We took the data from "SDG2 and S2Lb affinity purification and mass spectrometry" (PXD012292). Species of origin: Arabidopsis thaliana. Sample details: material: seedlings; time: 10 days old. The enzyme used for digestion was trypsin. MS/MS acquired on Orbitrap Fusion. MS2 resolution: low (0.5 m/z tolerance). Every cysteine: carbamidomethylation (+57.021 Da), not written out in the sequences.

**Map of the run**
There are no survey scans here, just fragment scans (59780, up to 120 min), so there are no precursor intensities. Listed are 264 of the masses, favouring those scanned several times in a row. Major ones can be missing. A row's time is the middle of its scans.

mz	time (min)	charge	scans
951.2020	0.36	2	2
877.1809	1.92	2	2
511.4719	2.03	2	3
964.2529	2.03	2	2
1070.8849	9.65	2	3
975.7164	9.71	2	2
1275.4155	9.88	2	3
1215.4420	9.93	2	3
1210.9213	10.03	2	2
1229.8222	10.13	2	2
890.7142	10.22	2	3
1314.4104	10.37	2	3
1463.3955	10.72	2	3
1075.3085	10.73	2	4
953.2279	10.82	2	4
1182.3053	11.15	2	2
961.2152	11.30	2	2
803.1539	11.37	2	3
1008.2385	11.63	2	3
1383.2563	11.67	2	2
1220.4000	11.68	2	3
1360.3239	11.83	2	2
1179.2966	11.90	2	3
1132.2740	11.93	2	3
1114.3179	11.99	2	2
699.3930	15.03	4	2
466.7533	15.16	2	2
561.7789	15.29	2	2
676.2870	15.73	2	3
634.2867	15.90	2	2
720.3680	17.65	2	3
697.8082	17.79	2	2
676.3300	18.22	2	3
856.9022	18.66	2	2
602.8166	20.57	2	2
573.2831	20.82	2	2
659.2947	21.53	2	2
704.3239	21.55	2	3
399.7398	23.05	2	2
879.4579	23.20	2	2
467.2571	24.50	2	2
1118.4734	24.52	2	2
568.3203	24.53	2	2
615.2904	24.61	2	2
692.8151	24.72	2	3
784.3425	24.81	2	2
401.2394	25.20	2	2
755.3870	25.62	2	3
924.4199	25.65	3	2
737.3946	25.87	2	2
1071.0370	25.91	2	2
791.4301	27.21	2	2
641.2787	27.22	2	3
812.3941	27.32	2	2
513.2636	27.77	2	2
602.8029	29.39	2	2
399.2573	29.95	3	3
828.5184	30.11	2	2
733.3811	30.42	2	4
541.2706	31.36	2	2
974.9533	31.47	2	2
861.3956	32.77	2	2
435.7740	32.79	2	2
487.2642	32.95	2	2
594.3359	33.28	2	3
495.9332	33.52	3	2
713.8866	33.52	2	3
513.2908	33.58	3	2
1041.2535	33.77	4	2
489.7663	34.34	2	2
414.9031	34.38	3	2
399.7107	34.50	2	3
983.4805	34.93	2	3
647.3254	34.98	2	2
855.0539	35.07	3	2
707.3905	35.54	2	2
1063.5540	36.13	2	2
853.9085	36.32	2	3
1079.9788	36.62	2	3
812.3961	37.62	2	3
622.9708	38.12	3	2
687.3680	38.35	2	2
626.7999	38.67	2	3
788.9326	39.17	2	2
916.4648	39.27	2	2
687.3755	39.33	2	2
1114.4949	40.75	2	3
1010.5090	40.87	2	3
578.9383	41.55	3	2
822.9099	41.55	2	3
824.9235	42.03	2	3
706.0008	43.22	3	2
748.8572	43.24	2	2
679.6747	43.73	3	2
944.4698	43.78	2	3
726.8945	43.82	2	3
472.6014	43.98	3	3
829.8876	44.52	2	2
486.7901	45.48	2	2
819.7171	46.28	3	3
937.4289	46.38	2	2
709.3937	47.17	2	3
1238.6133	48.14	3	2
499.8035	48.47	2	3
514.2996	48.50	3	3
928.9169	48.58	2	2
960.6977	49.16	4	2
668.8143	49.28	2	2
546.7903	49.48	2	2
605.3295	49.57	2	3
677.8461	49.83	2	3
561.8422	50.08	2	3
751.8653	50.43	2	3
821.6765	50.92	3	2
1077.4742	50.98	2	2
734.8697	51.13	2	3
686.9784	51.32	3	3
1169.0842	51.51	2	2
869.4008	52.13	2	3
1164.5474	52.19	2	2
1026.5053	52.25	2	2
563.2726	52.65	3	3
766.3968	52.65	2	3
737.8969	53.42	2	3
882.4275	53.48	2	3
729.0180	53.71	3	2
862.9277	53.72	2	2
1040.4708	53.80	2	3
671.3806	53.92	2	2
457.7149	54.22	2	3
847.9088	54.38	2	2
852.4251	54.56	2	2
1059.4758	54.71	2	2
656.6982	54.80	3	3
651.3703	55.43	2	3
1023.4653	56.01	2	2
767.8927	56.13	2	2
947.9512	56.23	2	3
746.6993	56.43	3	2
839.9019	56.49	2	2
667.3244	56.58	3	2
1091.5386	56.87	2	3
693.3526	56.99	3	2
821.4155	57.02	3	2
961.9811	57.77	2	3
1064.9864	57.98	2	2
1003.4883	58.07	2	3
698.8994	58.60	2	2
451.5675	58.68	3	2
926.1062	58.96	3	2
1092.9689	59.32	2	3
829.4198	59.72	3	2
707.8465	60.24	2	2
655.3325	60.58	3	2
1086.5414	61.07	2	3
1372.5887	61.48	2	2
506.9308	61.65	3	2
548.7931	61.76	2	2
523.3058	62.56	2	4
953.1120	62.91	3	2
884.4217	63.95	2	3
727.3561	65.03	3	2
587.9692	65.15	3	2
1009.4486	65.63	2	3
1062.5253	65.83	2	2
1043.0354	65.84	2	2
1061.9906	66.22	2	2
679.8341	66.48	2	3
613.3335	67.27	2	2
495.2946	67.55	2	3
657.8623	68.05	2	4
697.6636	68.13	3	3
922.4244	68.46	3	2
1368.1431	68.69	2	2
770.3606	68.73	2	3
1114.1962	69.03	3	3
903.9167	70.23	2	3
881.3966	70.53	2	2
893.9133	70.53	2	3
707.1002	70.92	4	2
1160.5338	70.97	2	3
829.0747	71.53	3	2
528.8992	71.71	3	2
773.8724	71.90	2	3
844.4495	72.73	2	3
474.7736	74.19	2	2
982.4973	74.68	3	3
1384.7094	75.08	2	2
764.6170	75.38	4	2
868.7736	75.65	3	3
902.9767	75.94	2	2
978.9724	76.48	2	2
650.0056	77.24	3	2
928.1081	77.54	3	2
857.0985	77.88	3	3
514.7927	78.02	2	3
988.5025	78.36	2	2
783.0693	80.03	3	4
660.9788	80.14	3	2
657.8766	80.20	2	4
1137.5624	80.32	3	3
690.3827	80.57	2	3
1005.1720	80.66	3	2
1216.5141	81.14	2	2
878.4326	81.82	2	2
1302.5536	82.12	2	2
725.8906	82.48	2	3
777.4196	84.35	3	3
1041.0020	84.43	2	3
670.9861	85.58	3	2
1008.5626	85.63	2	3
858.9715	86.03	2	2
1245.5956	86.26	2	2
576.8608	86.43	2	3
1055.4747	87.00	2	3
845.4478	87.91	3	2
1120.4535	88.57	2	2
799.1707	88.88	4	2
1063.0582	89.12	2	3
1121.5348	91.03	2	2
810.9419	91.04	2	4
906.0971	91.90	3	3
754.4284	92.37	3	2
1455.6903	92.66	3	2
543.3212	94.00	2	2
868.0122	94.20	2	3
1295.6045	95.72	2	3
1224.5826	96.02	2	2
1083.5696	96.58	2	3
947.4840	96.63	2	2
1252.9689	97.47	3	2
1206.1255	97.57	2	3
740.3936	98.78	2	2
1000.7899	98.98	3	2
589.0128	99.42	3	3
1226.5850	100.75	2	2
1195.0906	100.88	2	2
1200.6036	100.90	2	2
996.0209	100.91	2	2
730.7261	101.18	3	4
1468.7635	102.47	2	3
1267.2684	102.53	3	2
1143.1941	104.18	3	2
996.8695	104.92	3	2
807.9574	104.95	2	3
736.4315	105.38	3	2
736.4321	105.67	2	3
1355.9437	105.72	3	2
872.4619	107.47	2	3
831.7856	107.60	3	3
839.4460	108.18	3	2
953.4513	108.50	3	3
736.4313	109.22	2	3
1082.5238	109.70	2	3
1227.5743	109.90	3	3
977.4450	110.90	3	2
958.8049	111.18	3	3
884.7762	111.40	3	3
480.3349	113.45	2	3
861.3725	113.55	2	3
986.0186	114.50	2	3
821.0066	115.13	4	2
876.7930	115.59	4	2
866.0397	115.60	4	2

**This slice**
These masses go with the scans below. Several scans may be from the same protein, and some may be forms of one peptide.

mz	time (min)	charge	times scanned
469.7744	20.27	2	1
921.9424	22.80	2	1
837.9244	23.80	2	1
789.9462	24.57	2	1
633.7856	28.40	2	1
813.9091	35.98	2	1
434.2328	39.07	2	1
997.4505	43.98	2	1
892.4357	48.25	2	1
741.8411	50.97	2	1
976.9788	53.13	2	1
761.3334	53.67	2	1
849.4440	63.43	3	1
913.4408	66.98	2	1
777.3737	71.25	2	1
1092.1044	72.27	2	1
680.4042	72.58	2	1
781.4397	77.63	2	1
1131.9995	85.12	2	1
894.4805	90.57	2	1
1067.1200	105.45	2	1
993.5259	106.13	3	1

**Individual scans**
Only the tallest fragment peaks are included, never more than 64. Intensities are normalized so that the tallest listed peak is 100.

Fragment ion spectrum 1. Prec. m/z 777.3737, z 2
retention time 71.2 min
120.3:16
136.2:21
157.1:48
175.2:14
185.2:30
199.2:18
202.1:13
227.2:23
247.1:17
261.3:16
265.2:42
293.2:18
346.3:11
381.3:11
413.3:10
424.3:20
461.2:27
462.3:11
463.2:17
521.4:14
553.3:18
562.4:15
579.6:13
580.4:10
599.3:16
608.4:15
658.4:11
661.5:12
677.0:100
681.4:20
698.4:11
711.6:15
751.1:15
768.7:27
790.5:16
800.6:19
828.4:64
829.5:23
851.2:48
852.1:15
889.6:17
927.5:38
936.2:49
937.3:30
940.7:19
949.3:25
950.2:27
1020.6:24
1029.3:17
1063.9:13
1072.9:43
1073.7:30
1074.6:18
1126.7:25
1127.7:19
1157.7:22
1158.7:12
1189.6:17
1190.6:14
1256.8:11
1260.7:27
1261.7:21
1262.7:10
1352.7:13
Assignments:
* 120.3 = immonium F
* 185.2 = b2-NH3
* 202.1 = b2
* 381.3 = y3
* 599.3 = y5
* 677.0 = y11^2
* 681.4 = y6-NH3
* 698.4 = y6
* 940.7 = y8
* 1126.7 = y9
* 1127.7 = y9 iso1
* 1352.7 = y11
ID: SNPEWNQVFAFSK
ID confidence: 0.99
Protein: FT-interacting protein 4 (FTIP4, Q9C8H3) (or a close relative)

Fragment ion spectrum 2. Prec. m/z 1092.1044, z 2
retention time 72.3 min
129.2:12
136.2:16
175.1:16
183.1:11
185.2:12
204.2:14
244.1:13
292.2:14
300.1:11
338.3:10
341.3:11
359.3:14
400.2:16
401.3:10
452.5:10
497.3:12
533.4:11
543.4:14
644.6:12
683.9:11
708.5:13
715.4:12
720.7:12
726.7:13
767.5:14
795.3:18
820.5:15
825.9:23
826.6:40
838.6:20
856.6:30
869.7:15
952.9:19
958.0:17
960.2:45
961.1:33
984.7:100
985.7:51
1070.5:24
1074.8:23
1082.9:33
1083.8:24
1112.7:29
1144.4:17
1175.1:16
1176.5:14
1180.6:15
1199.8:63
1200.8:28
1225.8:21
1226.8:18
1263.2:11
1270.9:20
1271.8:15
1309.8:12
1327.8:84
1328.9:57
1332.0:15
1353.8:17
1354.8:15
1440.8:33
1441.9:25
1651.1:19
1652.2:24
Assignments:
* 175.1 = y1
* 185.2 = b2
* 341.3 = b4-H2O
* 359.3 = b4 or y3
* 533.4 = b6
* 543.4 = y5
* 644.6 = y6
* 715.4 = y7 or a8
* 838.6 = b9-H2O
* 856.6 = b9
* 869.7 = y9-H2O or y18^2
* 984.7 = y10 or b11
* 1082.9 = prec-H2O^2
* 1112.7 = y11
* 1199.8 = y12
* 1200.8 = y12 iso1
* 1270.9 = y13
* 1271.8 = y13 iso1
* 1327.8 = y14
* 1328.9 = y14 iso1
* 1440.8 = y15
* 1441.9 = y15 iso1
* 1651.1 = y17
* 1652.2 = y17 iso1
ID: ALSSSSPILGASQPATATALIAR
ID confidence: 0.99
Protein: Arogenate dehydratase/prephenate dehydratase 6, chloroplastic (ADT6, Q9SGD6)

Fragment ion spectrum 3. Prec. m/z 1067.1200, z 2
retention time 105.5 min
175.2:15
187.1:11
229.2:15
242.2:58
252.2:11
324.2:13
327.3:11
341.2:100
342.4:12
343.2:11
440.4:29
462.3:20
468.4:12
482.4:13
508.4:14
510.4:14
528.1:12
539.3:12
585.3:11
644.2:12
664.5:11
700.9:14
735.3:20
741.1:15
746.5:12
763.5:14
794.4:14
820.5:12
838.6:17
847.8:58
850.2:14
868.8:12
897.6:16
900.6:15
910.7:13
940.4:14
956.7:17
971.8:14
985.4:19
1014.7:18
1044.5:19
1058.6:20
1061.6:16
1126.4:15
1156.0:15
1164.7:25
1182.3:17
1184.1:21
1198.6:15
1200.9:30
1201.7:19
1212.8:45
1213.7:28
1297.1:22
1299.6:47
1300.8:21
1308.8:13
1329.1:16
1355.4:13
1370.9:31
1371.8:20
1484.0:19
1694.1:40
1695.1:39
Assignments:
* 175.2 = y1
* 242.2 = b2
* 324.2 = b3-NH3
* 341.2 = b3
* 440.4 = b4
* 746.5 = b7-NH3
* 763.5 = b7
* 847.8 = y15^2
* 1212.8 = y10
* 1213.7 = y10 iso1
* 1299.6 = y11
* 1370.9 = y12
* 1371.8 = y12 iso1
* 1484.0 = y13
* 1694.1 = y15
* 1695.1 = y15 iso1
ID: LQVVPLLASPQLISELEQR
ID confidence: 0.90
Protein: Bifunctional fucokinase/GDP-fucose pyrophosphorylase (FKGP, Q9LNJ9)

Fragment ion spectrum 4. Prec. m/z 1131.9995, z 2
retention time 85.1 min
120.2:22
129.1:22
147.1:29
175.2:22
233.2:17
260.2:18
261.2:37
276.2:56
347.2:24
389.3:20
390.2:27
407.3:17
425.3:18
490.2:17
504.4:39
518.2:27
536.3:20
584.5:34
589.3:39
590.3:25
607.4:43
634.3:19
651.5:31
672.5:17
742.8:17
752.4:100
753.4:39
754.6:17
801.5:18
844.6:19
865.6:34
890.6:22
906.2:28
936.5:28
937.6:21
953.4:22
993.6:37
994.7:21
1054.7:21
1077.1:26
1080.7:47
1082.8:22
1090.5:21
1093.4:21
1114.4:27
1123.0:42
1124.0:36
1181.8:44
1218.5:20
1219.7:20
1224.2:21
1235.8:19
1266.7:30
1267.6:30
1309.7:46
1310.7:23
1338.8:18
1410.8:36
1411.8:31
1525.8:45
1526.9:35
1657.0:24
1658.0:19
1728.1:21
Assignments:
* 120.2 = immonium F
* 129.1 = y1-H2O
* 147.1 = y1
* 233.2 = a2
* 260.2 = y2
* 261.2 = b2
* 389.3 = y3
* 390.2 = b3-H2O
* 504.4 = y4
* 518.2 = b4-H2O
* 536.3 = b4
* 589.3 = b5-H2O
* 607.4 = b5
* 634.3 = y5-NH3
* 651.5 = y5
* 752.4 = y6
* 753.4 = y6 iso1
* 865.6 = y7
* 936.5 = y8 or b8-H2O
* 993.6 = y9
* 994.7 = y9 iso1
* 1080.7 = y10
* 1123.0 = prec-H2O^2
* 1309.7 = y12
* 1310.7 = y12 iso1
* 1410.8 = y13
* 1411.8 = y13 iso1
* 1525.8 = y14
* 1526.9 = y14 iso1
* 1657.0 = y15
* 1658.0 = y15 iso1
* 1728.1 = y16
ID: EMFQAMDTDNSGAITFDELK
ID confidence: 0.99
Protein: Calcium-dependent protein kinase 5 (CPK5, Q38871)

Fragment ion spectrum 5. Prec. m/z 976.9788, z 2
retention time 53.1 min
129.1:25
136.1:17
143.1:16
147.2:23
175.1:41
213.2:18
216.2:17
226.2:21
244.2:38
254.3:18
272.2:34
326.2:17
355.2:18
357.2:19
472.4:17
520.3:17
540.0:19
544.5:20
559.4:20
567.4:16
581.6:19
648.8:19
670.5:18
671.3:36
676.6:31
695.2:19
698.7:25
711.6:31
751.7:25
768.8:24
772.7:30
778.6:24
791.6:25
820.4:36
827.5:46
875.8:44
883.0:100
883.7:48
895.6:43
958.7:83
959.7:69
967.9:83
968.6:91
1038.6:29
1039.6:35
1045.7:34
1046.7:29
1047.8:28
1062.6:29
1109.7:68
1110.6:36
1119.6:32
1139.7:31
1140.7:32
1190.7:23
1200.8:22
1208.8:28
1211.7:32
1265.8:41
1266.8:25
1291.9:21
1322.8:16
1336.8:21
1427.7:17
Assignments:
* 175.1 = y1
* 216.2 = b2
* 254.3 = y2-H2O
* 272.2 = y2
* 520.3 = y4
* 670.5 = b7-H2O
* 671.3 = b7-NH3
* 676.6 = y6
* 827.5 = b9-NH3
* 967.9 = prec-H2O^2
* 1038.6 = y10
* 1109.7 = y11
* 1110.6 = y11 iso1
* 1190.7 = y12-H2O
* 1208.8 = y12
* 1265.8 = y13
* 1266.8 = y13 iso1
* 1336.8 = y14
ID: QSSSLNAGVAGASFGVTM[+15.9949]PR
ID confidence: 0.99
Protein: Type II inositol polyphosphate 5-phosphatase 15 (IP5P15, Q84W55)

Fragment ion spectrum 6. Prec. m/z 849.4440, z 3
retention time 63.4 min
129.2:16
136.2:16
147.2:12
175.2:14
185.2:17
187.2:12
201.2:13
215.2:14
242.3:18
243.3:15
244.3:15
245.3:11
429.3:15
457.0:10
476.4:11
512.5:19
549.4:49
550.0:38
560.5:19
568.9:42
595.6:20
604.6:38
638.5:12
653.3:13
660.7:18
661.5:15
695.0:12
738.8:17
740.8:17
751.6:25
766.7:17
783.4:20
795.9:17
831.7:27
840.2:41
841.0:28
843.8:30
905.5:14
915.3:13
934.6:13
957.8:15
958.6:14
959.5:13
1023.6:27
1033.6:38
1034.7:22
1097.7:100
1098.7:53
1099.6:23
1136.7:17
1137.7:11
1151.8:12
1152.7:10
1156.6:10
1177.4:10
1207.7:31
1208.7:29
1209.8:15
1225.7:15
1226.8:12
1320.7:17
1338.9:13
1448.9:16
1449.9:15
Assignments:
* 136.2 = immonium Y
* 147.2 = y1
* 476.4 = y5
* 512.5 = b11^2
* 549.4 = y10^2
* 568.9 = b12^2
* 595.6 = b13-H2O^2 or b6
* 604.6 = b13^2
* 751.6 = b8
* 1023.6 = b11
* 1097.7 = y10
* 1098.7 = y10 iso1
* 1136.7 = b12
* 1137.7 = b12 iso1
* 1207.7 = b13
* 1208.7 = b13 iso1
* 1225.7 = y11
* 1226.8 = y11 iso1
* 1320.7 = y12-H2O or b14
* 1338.9 = y12
* 1448.9 = b15
* 1449.9 = b15 iso1
ID: SHLGSLGVTGNLALQPM[+15.9949]YTLSGGQK at M+1
ID confidence: 0.85
Protein: ABC transporter F family member 3 (ABCF3, Q8H0V6)

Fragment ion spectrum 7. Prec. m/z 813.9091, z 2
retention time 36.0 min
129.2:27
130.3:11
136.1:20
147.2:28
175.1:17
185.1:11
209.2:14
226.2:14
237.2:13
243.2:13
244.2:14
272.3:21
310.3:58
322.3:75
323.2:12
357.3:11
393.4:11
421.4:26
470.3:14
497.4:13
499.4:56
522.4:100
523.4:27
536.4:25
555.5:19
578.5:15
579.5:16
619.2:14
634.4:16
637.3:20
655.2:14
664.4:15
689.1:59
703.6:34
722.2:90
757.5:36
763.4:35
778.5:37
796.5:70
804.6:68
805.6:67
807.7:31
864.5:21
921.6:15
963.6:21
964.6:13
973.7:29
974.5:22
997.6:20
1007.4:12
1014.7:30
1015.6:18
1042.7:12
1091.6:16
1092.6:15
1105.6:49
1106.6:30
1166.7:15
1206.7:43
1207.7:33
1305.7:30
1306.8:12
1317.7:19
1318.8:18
Assignments:
* 129.2 = y1-H2O
* 136.1 = immonium Y
* 147.2 = y1
* 185.1 = b2
* 310.3 = y2
* 322.3 = b3
* 393.4 = a4
* 421.4 = b4
* 522.4 = y4
* 523.4 = y4 iso1
* 536.4 = b5
* 637.3 = y5
* 664.4 = b6
* 722.2 = y12^2
* 757.5 = y13^2
* 763.4 = b7
* 804.6 = prec-H2O^2
* 864.5 = y7
* 963.6 = y8
* 964.6 = y8 iso1
* 973.7 = b9-NH3
* 974.5 = b9-NH3 iso1
* 1091.6 = y9
* 1105.6 = b10
* 1106.6 = b10 iso1
* 1206.7 = y10
* 1207.7 = y10 iso1
* 1305.7 = y11
* 1306.8 = y11 iso1
* 1317.7 = b12
* 1318.8 = b12 iso1
ID: LAHVDQVINDPDYK
ID confidence: 0.99
Protein: ABC transporter F family member 3 (ABCF3, Q8H0V6)

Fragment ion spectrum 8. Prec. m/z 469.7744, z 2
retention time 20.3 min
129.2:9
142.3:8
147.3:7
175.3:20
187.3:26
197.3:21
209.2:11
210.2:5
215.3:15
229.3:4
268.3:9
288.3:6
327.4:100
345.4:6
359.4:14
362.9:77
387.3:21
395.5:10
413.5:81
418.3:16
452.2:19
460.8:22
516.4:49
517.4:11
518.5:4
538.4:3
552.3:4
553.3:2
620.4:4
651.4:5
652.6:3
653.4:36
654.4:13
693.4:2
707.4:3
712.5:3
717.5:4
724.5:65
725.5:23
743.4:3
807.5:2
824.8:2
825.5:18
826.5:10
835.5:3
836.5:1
Assignments:
* 175.3 = y1
* 187.3 = a2
* 197.3 = b2-H2O
* 215.3 = b2
* 268.3 = b3-H2O
* 288.3 = y2
* 327.4 = y5^2
* 362.9 = y6^2
* 387.3 = y3
* 413.5 = y7^2
* 460.8 = prec-H2O^2
* 516.4 = y4
* 517.4 = y4 iso1
* 552.3 = b5
* 651.4 = b6
* 653.4 = y5
* 654.4 = y5 iso1
* 707.4 = y6-NH3
* 724.5 = y6
* 725.5 = y6 iso1
* 807.5 = y7-H2O
* 825.5 = y7
* 826.5 = y7 iso1
ID: LTAHEVLR
ID confidence: 0.99
Protein: Calcium-dependent protein kinase 5 (CPK5, Q38871) (or a close relative)

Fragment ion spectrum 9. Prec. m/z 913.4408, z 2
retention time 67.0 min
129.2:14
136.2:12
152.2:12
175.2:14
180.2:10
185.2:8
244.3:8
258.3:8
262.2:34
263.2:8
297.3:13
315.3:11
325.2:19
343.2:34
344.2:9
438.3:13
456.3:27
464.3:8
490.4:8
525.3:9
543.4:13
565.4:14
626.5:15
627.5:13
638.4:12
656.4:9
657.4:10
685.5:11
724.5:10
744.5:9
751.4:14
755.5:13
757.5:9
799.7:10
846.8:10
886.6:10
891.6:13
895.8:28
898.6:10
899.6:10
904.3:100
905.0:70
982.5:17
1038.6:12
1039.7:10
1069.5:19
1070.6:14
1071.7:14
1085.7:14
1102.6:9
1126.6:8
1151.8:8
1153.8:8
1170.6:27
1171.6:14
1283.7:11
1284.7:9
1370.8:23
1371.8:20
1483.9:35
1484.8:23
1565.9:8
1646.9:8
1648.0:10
Assignments:
* 136.2 = immonium Y
* 152.2 = a1
* 175.2 = y1
* 180.2 = b1
* 244.3 = y2-H2O
* 262.2 = y2
* 315.3 = a2
* 325.2 = b2-H2O
* 343.2 = b2
* 438.3 = b3-H2O
* 456.3 = b3
* 464.3 = y4
* 525.3 = b4-H2O
* 543.4 = b4
* 638.4 = b5-H2O
* 656.4 = b5
* 755.5 = y7
* 757.5 = b6
* 904.3 = prec-H2O^2
* 982.5 = y10
* 1069.5 = y11
* 1070.6 = y11 iso1
* 1071.7 = b10
* 1153.8 = y12-NH3
* 1170.6 = y12
* 1171.6 = y12 iso1
* 1283.7 = y13
* 1284.7 = y13 iso1
* 1370.8 = y14
* 1371.8 = y14 iso1
* 1483.9 = y15
* 1484.8 = y15 iso1
* 1646.9 = y16
* 1648.0 = y16 iso1
ID: [+42.0106]-HYLSLTSGGLGAYSDSR
ID confidence: 0.85
Protein: Glutamate--glyoxylate aminotransferase 1 (GGAT1, Q9LR30) (or a close relative)

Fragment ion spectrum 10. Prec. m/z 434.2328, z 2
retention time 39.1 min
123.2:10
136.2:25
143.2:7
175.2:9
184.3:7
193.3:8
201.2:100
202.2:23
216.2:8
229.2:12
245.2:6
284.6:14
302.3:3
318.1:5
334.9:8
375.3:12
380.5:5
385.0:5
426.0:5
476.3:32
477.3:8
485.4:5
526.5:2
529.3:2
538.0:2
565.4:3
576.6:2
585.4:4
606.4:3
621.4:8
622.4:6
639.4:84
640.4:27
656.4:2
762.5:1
Assignments:
* 136.2 = immonium Y
* 175.2 = y1
* 201.2 = a2
* 229.2 = b2
* 245.2 = y2-NH3
* 375.3 = y3
* 476.3 = y4
* 477.3 = y4 iso1
* 606.4 = b5
* 621.4 = y5-H2O
* 639.4 = y5
* 640.4 = y5 iso1
ID: DIYTLSR
ID confidence: 0.75
Lower-ranked matches: DLYTLSR, 0.25
Mass alone cannot separate the I and L versions.
Protein: Calcium-dependent protein kinase 5 (CPK5, Q38871) (or a close relative)

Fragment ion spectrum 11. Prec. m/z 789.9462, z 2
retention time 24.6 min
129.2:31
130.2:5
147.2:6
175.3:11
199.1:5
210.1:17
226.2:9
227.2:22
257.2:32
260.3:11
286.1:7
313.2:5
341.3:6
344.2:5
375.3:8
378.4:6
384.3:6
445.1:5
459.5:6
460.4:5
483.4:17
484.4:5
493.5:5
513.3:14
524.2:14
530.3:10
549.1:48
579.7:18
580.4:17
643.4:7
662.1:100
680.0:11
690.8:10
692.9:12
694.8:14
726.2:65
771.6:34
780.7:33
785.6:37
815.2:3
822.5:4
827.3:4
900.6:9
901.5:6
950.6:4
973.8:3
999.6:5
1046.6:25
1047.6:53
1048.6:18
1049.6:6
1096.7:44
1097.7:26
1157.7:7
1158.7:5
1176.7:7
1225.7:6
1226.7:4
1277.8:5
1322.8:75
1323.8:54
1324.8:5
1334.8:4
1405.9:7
Assignments:
* 175.3 = y1
* 257.2 = b2
* 286.1 = y2-H2O
* 384.3 = y7-H2O^2
* 483.4 = b4
* 484.4 = b4 iso1
* 549.1 = y10^2
* 580.4 = b5
* 662.1 = y12^2
* 726.2 = y13^2
* 780.7 = prec-H2O^2
* 785.6 = y7
* 900.6 = y8
* 901.5 = y8 iso1
* 999.6 = y9
* 1096.7 = y10
* 1097.7 = y10 iso1
* 1157.7 = b11-NH3
* 1158.7 = b11-NH3 iso1
* 1225.7 = y11
* 1226.7 = y11 iso1
* 1322.8 = y12
* 1323.8 = y12 iso1
ID: KKPEPVDGPLLTER
ID confidence: 0.99
Protein: ABC transporter F family member 3 (ABCF3, Q8H0V6)

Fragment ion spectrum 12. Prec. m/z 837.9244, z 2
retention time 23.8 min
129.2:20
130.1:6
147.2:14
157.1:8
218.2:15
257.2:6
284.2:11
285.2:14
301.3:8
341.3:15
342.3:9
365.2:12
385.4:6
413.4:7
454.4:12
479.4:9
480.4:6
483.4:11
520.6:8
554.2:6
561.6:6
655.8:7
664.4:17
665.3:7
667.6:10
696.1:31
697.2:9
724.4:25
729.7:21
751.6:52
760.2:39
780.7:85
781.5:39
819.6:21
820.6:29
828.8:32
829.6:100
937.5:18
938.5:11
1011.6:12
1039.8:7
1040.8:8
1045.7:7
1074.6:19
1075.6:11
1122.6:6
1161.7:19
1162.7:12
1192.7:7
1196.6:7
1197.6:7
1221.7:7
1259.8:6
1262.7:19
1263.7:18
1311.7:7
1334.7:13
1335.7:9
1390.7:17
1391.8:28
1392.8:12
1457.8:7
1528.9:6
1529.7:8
Assignments:
* 129.2 = a1 or y1-H2O
* 147.2 = y1
* 284.2 = y2
* 341.3 = y3
* 454.4 = y4
* 483.4 = b4
* 760.2 = y13^2
* 828.8 = prec-H2O^2
* 1122.6 = b9
* 1192.7 = y10
* 1221.7 = b10
* 1334.7 = b11
* 1335.7 = b11 iso1
* 1391.8 = b12
* 1392.8 = b12 iso1
* 1528.9 = b13
ID: RNPDNQAYYVLGHK
ID confidence: 0.99
Protein: Calcium-dependent protein kinase 5 (CPK5, Q38871)

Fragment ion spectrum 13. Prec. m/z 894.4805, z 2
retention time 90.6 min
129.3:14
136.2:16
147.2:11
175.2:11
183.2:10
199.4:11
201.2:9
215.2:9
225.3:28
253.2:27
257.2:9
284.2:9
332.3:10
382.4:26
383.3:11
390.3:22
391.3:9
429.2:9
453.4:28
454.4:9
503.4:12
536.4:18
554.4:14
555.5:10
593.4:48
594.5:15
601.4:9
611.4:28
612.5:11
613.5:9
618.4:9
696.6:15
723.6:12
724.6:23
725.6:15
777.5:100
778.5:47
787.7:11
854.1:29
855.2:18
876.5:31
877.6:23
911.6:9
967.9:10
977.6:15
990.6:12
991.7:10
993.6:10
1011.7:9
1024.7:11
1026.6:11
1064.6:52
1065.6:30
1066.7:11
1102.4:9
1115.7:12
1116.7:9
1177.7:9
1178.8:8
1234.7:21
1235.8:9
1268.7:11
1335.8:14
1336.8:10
Assignments:
* 147.2 = y1
* 225.3 = a2
* 253.2 = b2
* 257.2 = y2-H2O
* 332.3 = y3
* 382.4 = b3
* 453.4 = b4
* 454.4 = b4 iso1
* 536.4 = b5-H2O or y5
* 554.4 = b5
* 593.4 = b6-H2O
* 594.5 = b6-H2O iso1
* 611.4 = b6
* 612.5 = b6 iso1
* 696.6 = a7
* 724.6 = b7
* 777.5 = y8
* 778.5 = y8 iso1
* 876.5 = y9
* 877.6 = y9 iso1
* 977.6 = y10
* 993.6 = b10-H2O
* 1011.7 = b10
* 1064.6 = y11
* 1065.6 = y11 iso1
* 1177.7 = y12
* 1178.8 = y12 iso1
* 1234.7 = y13
* 1235.8 = y13 iso1
* 1335.8 = y14
* 1336.8 = y14 iso1
ID: [+26.0157]-LLEATGISTVPGSGFGQK
ID confidence: 0.85
Protein: Glutamate--glyoxylate aminotransferase 1 (GGAT1, Q9LR30) (or a close relative)

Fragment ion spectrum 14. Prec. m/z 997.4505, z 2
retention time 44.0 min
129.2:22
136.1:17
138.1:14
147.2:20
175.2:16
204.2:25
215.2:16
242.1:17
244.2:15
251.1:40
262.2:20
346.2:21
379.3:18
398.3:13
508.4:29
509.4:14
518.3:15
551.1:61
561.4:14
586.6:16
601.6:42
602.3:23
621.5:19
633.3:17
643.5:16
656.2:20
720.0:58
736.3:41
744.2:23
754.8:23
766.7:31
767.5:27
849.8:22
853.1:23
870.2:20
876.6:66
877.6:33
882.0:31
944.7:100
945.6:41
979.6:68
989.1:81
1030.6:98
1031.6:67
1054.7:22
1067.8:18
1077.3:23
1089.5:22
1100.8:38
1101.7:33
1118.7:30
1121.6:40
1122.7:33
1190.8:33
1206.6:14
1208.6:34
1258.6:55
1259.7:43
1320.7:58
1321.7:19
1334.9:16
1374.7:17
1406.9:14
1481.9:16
Assignments:
* 129.2 = y1-H2O
* 136.1 = immonium Y
* 147.2 = y1
* 244.2 = y2-H2O
* 251.1 = b2
* 262.2 = y2
* 379.3 = b3
* 508.4 = y4 or b4
* 621.5 = b5
* 736.3 = b6
* 1258.6 = y10
* 1259.7 = y10 iso1
ID: LHQELDPYCSNEFVDK
ID confidence: 0.99
Protein: Bifunctional fucokinase/GDP-fucose pyrophosphorylase (FKGP, Q9LNJ9)

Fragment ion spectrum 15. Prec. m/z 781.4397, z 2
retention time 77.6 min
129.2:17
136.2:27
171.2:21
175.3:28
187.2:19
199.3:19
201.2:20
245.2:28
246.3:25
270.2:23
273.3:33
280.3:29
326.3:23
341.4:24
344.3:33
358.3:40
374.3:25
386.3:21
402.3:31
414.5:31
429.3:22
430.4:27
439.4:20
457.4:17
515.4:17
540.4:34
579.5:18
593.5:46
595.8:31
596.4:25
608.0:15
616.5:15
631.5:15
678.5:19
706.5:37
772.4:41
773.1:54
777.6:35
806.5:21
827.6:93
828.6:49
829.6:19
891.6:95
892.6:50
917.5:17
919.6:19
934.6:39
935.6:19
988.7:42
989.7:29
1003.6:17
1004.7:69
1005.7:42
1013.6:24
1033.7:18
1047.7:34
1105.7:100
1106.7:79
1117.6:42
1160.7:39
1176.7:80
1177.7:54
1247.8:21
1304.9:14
Assignments:
* 136.2 = immonium Y
* 171.2 = b2
* 175.3 = y1
* 341.4 = y3-H2O
* 358.3 = a5
* 386.3 = b5
* 429.3 = a6
* 430.4 = y4
* 439.4 = b6-H2O
* 457.4 = b6
* 540.4 = b7-H2O
* 593.5 = y5
* 706.5 = y6
* 772.4 = prec-H2O^2
* 777.6 = y7
* 891.6 = y8
* 892.6 = y8 iso1
* 1004.7 = y9
* 1005.7 = y9 iso1
* 1105.7 = y10
* 1106.7 = y10 iso1
* 1176.7 = y11
* 1177.7 = y11 iso1
* 1247.8 = y12
* 1304.9 = y13
ID: IGSGAATLNAIYALAR
ID confidence: 0.99
Protein: Bifunctional fucokinase/GDP-fucose pyrophosphorylase (FKGP, Q9LNJ9)

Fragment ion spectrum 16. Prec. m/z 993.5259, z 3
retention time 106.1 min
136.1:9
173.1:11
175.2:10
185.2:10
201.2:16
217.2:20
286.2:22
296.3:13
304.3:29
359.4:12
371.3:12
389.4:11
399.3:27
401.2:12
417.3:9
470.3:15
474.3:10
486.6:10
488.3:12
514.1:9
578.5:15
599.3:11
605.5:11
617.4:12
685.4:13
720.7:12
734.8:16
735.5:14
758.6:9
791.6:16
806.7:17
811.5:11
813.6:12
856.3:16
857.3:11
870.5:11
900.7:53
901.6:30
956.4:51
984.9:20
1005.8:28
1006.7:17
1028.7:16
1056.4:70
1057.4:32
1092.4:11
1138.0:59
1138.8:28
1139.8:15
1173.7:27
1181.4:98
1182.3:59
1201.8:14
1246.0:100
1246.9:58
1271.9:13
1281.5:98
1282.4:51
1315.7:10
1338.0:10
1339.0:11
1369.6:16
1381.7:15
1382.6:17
Assignments:
* 136.1 = immonium Y
* 217.2 = b2
* 286.2 = b3-H2O
* 304.3 = b3
* 359.4 = y3
* 399.3 = b4-H2O
* 417.3 = b4
* 470.3 = b5-H2O
* 474.3 = y4
* 488.3 = b5
* 599.3 = b6-H2O
* 617.4 = b6
* 900.7 = y8
* 901.6 = y8 iso1
* 956.4 = y17^2
* 1028.7 = y9
* 1056.4 = y19^2
* 1138.0 = y20^2
* 1181.4 = y21^2
* 1246.0 = y22^2
* 1281.5 = y23^2
* 1381.7 = y25^2
ID: SESLAESYTVSLVN[+0.9840]DLLQKPTVEDLVK
ID confidence: 0.45
Lower-ranked matches: SESLAESYTVSLVNDLLQKPTVEDLVK at M+1, 0.40
The extra dalton could be deamidation or an isotope peak.
Protein: Bifunctional fucokinase/GDP-fucose pyrophosphorylase (FKGP, Q9LNJ9)

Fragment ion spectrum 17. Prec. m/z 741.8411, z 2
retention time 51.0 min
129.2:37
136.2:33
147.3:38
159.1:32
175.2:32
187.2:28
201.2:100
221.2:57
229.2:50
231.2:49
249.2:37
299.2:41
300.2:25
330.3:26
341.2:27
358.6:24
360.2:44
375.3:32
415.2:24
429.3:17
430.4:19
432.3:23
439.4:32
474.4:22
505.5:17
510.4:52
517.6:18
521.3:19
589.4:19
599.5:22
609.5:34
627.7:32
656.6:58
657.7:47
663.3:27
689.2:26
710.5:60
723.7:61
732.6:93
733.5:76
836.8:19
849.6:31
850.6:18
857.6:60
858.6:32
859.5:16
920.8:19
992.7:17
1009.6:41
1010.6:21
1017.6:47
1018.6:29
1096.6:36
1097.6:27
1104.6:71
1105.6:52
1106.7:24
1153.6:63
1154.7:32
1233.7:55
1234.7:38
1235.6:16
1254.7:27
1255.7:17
Assignments:
* 129.2 = y1-H2O
* 136.2 = immonium Y
* 147.3 = y1
* 201.2 = a2
* 229.2 = b2
* 330.3 = b3
* 375.3 = y3
* 474.4 = y4 or b5
* 505.5 = y8^2
* 732.6 = prec-H2O^2
* 849.6 = y7
* 850.6 = y7 iso1
* 1009.6 = y8
* 1010.6 = y8 iso1
* 1096.6 = y9
* 1097.6 = y9 iso1
* 1153.6 = y10
* 1154.7 = y10 iso1
* 1254.7 = y11
* 1255.7 = y11 iso1
ID: DLTGSCDPYVEVK
ID confidence: 0.95
Protein: FT-interacting protein 4 (FTIP4, Q9C8H3)

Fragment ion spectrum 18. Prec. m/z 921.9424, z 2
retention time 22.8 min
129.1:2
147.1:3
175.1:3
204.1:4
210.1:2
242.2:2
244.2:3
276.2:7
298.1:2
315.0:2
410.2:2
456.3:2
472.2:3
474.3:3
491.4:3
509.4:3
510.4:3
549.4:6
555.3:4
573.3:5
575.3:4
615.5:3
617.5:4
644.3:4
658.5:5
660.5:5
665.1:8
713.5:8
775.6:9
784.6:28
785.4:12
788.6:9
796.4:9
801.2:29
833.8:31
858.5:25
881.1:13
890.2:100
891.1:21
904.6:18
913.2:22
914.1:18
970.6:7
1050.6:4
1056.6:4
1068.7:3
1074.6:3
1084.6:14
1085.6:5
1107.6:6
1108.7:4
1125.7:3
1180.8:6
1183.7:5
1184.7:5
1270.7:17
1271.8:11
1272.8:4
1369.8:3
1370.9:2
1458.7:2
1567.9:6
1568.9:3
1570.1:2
Assignments:
* 129.1 = b2
* 175.1 = y1
* 276.2 = b3
* 456.3 = b5-H2O
* 474.3 = b5
* 555.3 = b6-H2O
* 573.3 = b6
* 617.5 = y7
* 660.5 = b7
* 775.6 = y16-H2O^2
* 784.6 = y16^2
* 913.2 = prec-H2O^2
* 970.6 = y10
* 1084.6 = y11
* 1085.6 = y11 iso1
* 1107.6 = b11-H2O
* 1125.7 = b11
* 1183.7 = y12
* 1270.7 = y13
* 1271.8 = y13 iso1
* 1567.9 = y16
* 1568.9 = y16 iso1
ID: AGM[+15.9949]PTVSVNHDTGGGSAIR
ID confidence: 0.99
Protein: ABC transporter F family member 3 (ABCF3, Q8H0V6)

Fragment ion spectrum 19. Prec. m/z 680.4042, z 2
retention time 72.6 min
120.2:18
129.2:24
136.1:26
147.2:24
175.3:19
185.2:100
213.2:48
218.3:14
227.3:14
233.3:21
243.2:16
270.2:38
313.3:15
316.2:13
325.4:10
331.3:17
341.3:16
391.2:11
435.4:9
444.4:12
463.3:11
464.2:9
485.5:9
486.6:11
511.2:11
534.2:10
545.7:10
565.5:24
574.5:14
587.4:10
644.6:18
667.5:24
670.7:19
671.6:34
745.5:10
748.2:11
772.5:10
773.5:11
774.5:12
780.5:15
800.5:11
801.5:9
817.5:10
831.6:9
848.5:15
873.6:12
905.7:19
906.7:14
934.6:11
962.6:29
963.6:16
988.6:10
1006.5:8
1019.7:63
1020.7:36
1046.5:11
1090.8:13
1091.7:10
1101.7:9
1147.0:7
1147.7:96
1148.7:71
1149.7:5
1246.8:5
Assignments:
* 120.2 = immonium F
* 129.2 = y1-H2O
* 147.2 = y1
* 185.2 = a2
* 213.2 = b2
* 218.3 = y2
* 270.2 = b3
* 313.3 = a4 or y3-H2O
* 331.3 = y3
* 341.3 = b4
* 444.4 = y4
* 574.5 = y13^2
* 644.6 = y6
* 671.6 = prec-H2O^2
* 831.6 = y8-NH3
* 848.5 = y8
* 905.7 = y9
* 962.6 = y10
* 963.6 = y10 iso1
* 1019.7 = y11
* 1020.7 = y11 iso1
* 1090.8 = y12
* 1091.7 = y12 iso1
* 1147.7 = y13
* 1148.7 = y13 iso1
* 1246.8 = y14
ID: LVGAGGGGFSLILAK
ID confidence: 0.99
Protein: Bifunctional fucokinase/GDP-fucose pyrophosphorylase (FKGP, Q9LNJ9)

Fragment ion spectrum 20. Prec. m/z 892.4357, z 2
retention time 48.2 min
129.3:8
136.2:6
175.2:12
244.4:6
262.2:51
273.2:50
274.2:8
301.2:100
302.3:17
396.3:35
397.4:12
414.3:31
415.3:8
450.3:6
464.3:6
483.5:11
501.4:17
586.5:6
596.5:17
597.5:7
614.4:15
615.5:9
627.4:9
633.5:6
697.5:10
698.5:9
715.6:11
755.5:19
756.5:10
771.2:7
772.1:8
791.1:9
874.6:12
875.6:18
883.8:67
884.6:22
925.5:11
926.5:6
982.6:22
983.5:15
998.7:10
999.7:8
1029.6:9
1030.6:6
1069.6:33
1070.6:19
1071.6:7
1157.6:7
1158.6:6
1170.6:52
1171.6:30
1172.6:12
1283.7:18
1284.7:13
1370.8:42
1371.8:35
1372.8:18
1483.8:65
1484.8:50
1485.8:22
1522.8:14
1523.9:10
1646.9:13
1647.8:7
Against scan 9, the neutral mass is about 42.01 Da lighter. The peaks in common include that scan's y7, y10, y11, y12, y13, y14, y15 and y16. Moved by the same mass: that scan's b2 to 301.2, b3 to 414.3, b4 to 501.4, b5 to 614.4, b6 to 715.6.
Assignments:
* 136.2 = immonium Y
* 175.2 = y1
* 244.4 = y2-H2O
* 262.2 = y2
* 273.2 = a2
* 301.2 = b2
* 396.3 = b3-H2O
* 397.4 = b3-H2O iso1
* 414.3 = b3
* 415.3 = b3 iso1
* 464.3 = y4
* 501.4 = b4
* 586.5 = a5
* 596.5 = b5-H2O
* 597.5 = b5-H2O iso1
* 614.4 = b5
* 627.4 = y5
* 633.5 = y13-H2O^2
* 697.5 = b6-H2O
* 715.6 = b6
* 755.5 = y7
* 756.5 = y7 iso1
* 883.8 = prec-H2O^2
* 925.5 = y9
* 926.5 = y9 iso1
* 982.6 = y10
* 983.5 = y10 iso1
* 1029.6 = b10
* 1030.6 = b10 iso1
* 1069.6 = y11
* 1070.6 = y11 iso1
* 1157.6 = b12
* 1158.6 = b12 iso1
* 1170.6 = y12
* 1171.6 = y12 iso1
* 1283.7 = y13
* 1284.7 = y13 iso1
* 1370.8 = y14
* 1371.8 = y14 iso1
* 1483.8 = y15
* 1484.8 = y15 iso1
* 1522.8 = b15
* 1523.9 = b15 iso1
* 1646.9 = y16
* 1647.8 = y16 iso1
ID: HYLSLTSGGLGAYSDSR
ID confidence: 0.99
Protein: Glutamate--glyoxylate aminotransferase 1 (GGAT1, Q9LR30) (or a close relative)

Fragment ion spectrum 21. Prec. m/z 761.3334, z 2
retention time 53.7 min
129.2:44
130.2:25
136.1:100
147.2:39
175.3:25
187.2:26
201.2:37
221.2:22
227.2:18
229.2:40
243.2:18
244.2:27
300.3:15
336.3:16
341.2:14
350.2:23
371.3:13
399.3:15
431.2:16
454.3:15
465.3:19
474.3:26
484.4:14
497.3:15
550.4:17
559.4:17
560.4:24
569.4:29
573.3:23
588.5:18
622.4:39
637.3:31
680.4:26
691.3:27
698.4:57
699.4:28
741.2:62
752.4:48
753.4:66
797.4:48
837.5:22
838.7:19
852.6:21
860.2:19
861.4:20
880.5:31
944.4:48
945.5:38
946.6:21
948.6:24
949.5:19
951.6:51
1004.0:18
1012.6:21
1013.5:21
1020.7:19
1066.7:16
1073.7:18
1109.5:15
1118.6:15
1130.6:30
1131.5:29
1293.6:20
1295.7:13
Assignments:
* 129.2 = y1-H2O
* 136.1 = immonium Y
* 147.2 = y1
* 201.2 = a2
* 229.2 = b2
* 399.3 = y6^2
* 550.4 = a5
* 560.4 = b5-H2O
* 569.4 = y4
* 680.4 = y5-H2O
* 698.4 = y5
* 699.4 = y5 iso1
* 752.4 = prec-H2O^2
* 797.4 = y6
* 944.4 = y7
* 1073.7 = y8
* 1130.6 = y9
* 1293.6 = y10
ID: IDYGEFVEM[+15.9949]M[+15.9949]QK
ID confidence: 0.99
Protein: Calcium-dependent protein kinase 5 (CPK5, Q38871)

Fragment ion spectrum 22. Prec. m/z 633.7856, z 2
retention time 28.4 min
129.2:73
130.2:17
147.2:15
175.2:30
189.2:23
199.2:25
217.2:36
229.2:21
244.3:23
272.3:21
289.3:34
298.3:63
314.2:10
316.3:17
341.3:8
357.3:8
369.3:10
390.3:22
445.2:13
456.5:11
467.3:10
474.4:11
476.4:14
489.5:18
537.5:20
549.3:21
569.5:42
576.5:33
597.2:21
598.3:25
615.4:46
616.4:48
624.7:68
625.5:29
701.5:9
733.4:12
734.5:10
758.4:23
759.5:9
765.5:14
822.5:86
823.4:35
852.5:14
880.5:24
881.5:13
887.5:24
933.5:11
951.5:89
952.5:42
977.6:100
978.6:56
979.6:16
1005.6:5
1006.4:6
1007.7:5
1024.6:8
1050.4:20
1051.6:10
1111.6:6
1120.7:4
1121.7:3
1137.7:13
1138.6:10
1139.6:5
Assignments:
* 175.2 = y1
* 189.2 = a2
* 199.2 = b2-H2O
* 217.2 = b2
* 298.3 = b3-H2O
* 316.3 = b3
* 390.3 = y3
* 445.2 = b4
* 476.4 = y8^2
* 537.5 = y4
* 576.5 = y10^2
* 624.7 = prec-H2O^2
* 765.5 = y6
* 822.5 = y7
* 823.4 = y7 iso1
* 933.5 = y8-H2O
* 951.5 = y8
* 952.5 = y8 iso1
* 1050.4 = y9
* 1051.6 = y9 iso1
ID: DTVEGDLM[+15.9949]SQR
ID confidence: 0.99
Protein: ABC transporter F family member 3 (ABCF3, Q8H0V6)

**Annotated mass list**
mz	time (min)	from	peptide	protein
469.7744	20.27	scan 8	LTAHEVLR	CPK5 (or a close relative)
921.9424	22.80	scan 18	AGM[+15.9949]PTVSVNHDTGGGSAIR	ABCF3
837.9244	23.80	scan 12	RNPDNQAYYVLGHK	CPK5
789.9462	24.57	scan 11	KKPEPVDGPLLTER	ABCF3
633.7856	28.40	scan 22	DTVEGDLM[+15.9949]SQR	ABCF3
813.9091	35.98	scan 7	LAHVDQVINDPDYK	ABCF3
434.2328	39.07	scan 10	DIYTLSR (I or L uncertain)	CPK5 (or a close relative)
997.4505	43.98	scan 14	LHQELDPYCSNEFVDK	FKGP
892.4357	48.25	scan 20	HYLSLTSGGLGAYSDSR	GGAT1 (or a close relative)
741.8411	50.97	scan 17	DLTGSCDPYVEVK	FTIP4
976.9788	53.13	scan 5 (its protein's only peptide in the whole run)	QSSSLNAGVAGASFGVTM[+15.9949]PR	IP5P15 (rests on one peptide)
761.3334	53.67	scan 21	IDYGEFVEM[+15.9949]M[+15.9949]QK	CPK5
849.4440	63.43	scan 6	SHLGSLGVTGNLALQPM[+15.9949]YTLSGGQK at M+1	ABCF3
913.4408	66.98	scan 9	[+42.0106]-HYLSLTSGGLGAYSDSR	GGAT1 (or a close relative)
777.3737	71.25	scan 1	SNPEWNQVFAFSK	FTIP4 (or a close relative)
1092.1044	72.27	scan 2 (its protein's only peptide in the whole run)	ALSSSSPILGASQPATATALIAR	ADT6 (rests on one peptide)
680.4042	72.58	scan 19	LVGAGGGGFSLILAK	FKGP
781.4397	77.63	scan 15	IGSGAATLNAIYALAR	FKGP
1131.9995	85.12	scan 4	EMFQAMDTDNSGAITFDELK	CPK5
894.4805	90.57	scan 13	[+26.0157]-LLEATGISTVPGSGFGQK	GGAT1 (or a close relative)
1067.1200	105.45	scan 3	LQVVPLLASPQLISELEQR	FKGP
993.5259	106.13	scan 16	SESLAESYTVSLVN[+0.9840]DLLQKPTVEDLVK (uncertain)	FKGP

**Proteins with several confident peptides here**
- Scans 1 and 17: 2 peptides of FT-interacting protein 4 (FTIP4, Q9C8H3). These scans cover residues 55-67 and 82-94 of its 776 residues. 1 of the peptides could also come from a close relative.
- Scans 3, 14, 15, 16 and 19: 5 peptides of Bifunctional fucokinase/GDP-fucose pyrophosphorylase (FKGP, Q9LNJ9). These scans cover residues 80-95, 233-259, 899-917, 983-998 and 1012-1026 of its 1055 residues.
- Scans 4, 8, 10, 12 and 21: 5 peptides of Calcium-dependent protein kinase 5 (CPK5, Q38871). These scans cover residues 76-89, 95-101, 344-351, 405-424 and 524-535 of its 556 residues. 2 of the peptides could also come from a close relative.
- Scans 6, 7, 11, 18 and 22: 5 peptides of ABC transporter F family member 3 (ABCF3, Q8H0V6). These scans cover residues 110-123, 155-173, 289-299, 476-489 and 604-628 of its 715 residues.
- Scans 9, 13 and 20: 2 peptides of Glutamate--glyoxylate aminotransferase 1 (GGAT1, Q9LR30). These scans cover residues 91-107 and 420-437 of its 481 residues. Each could also come from a close relative.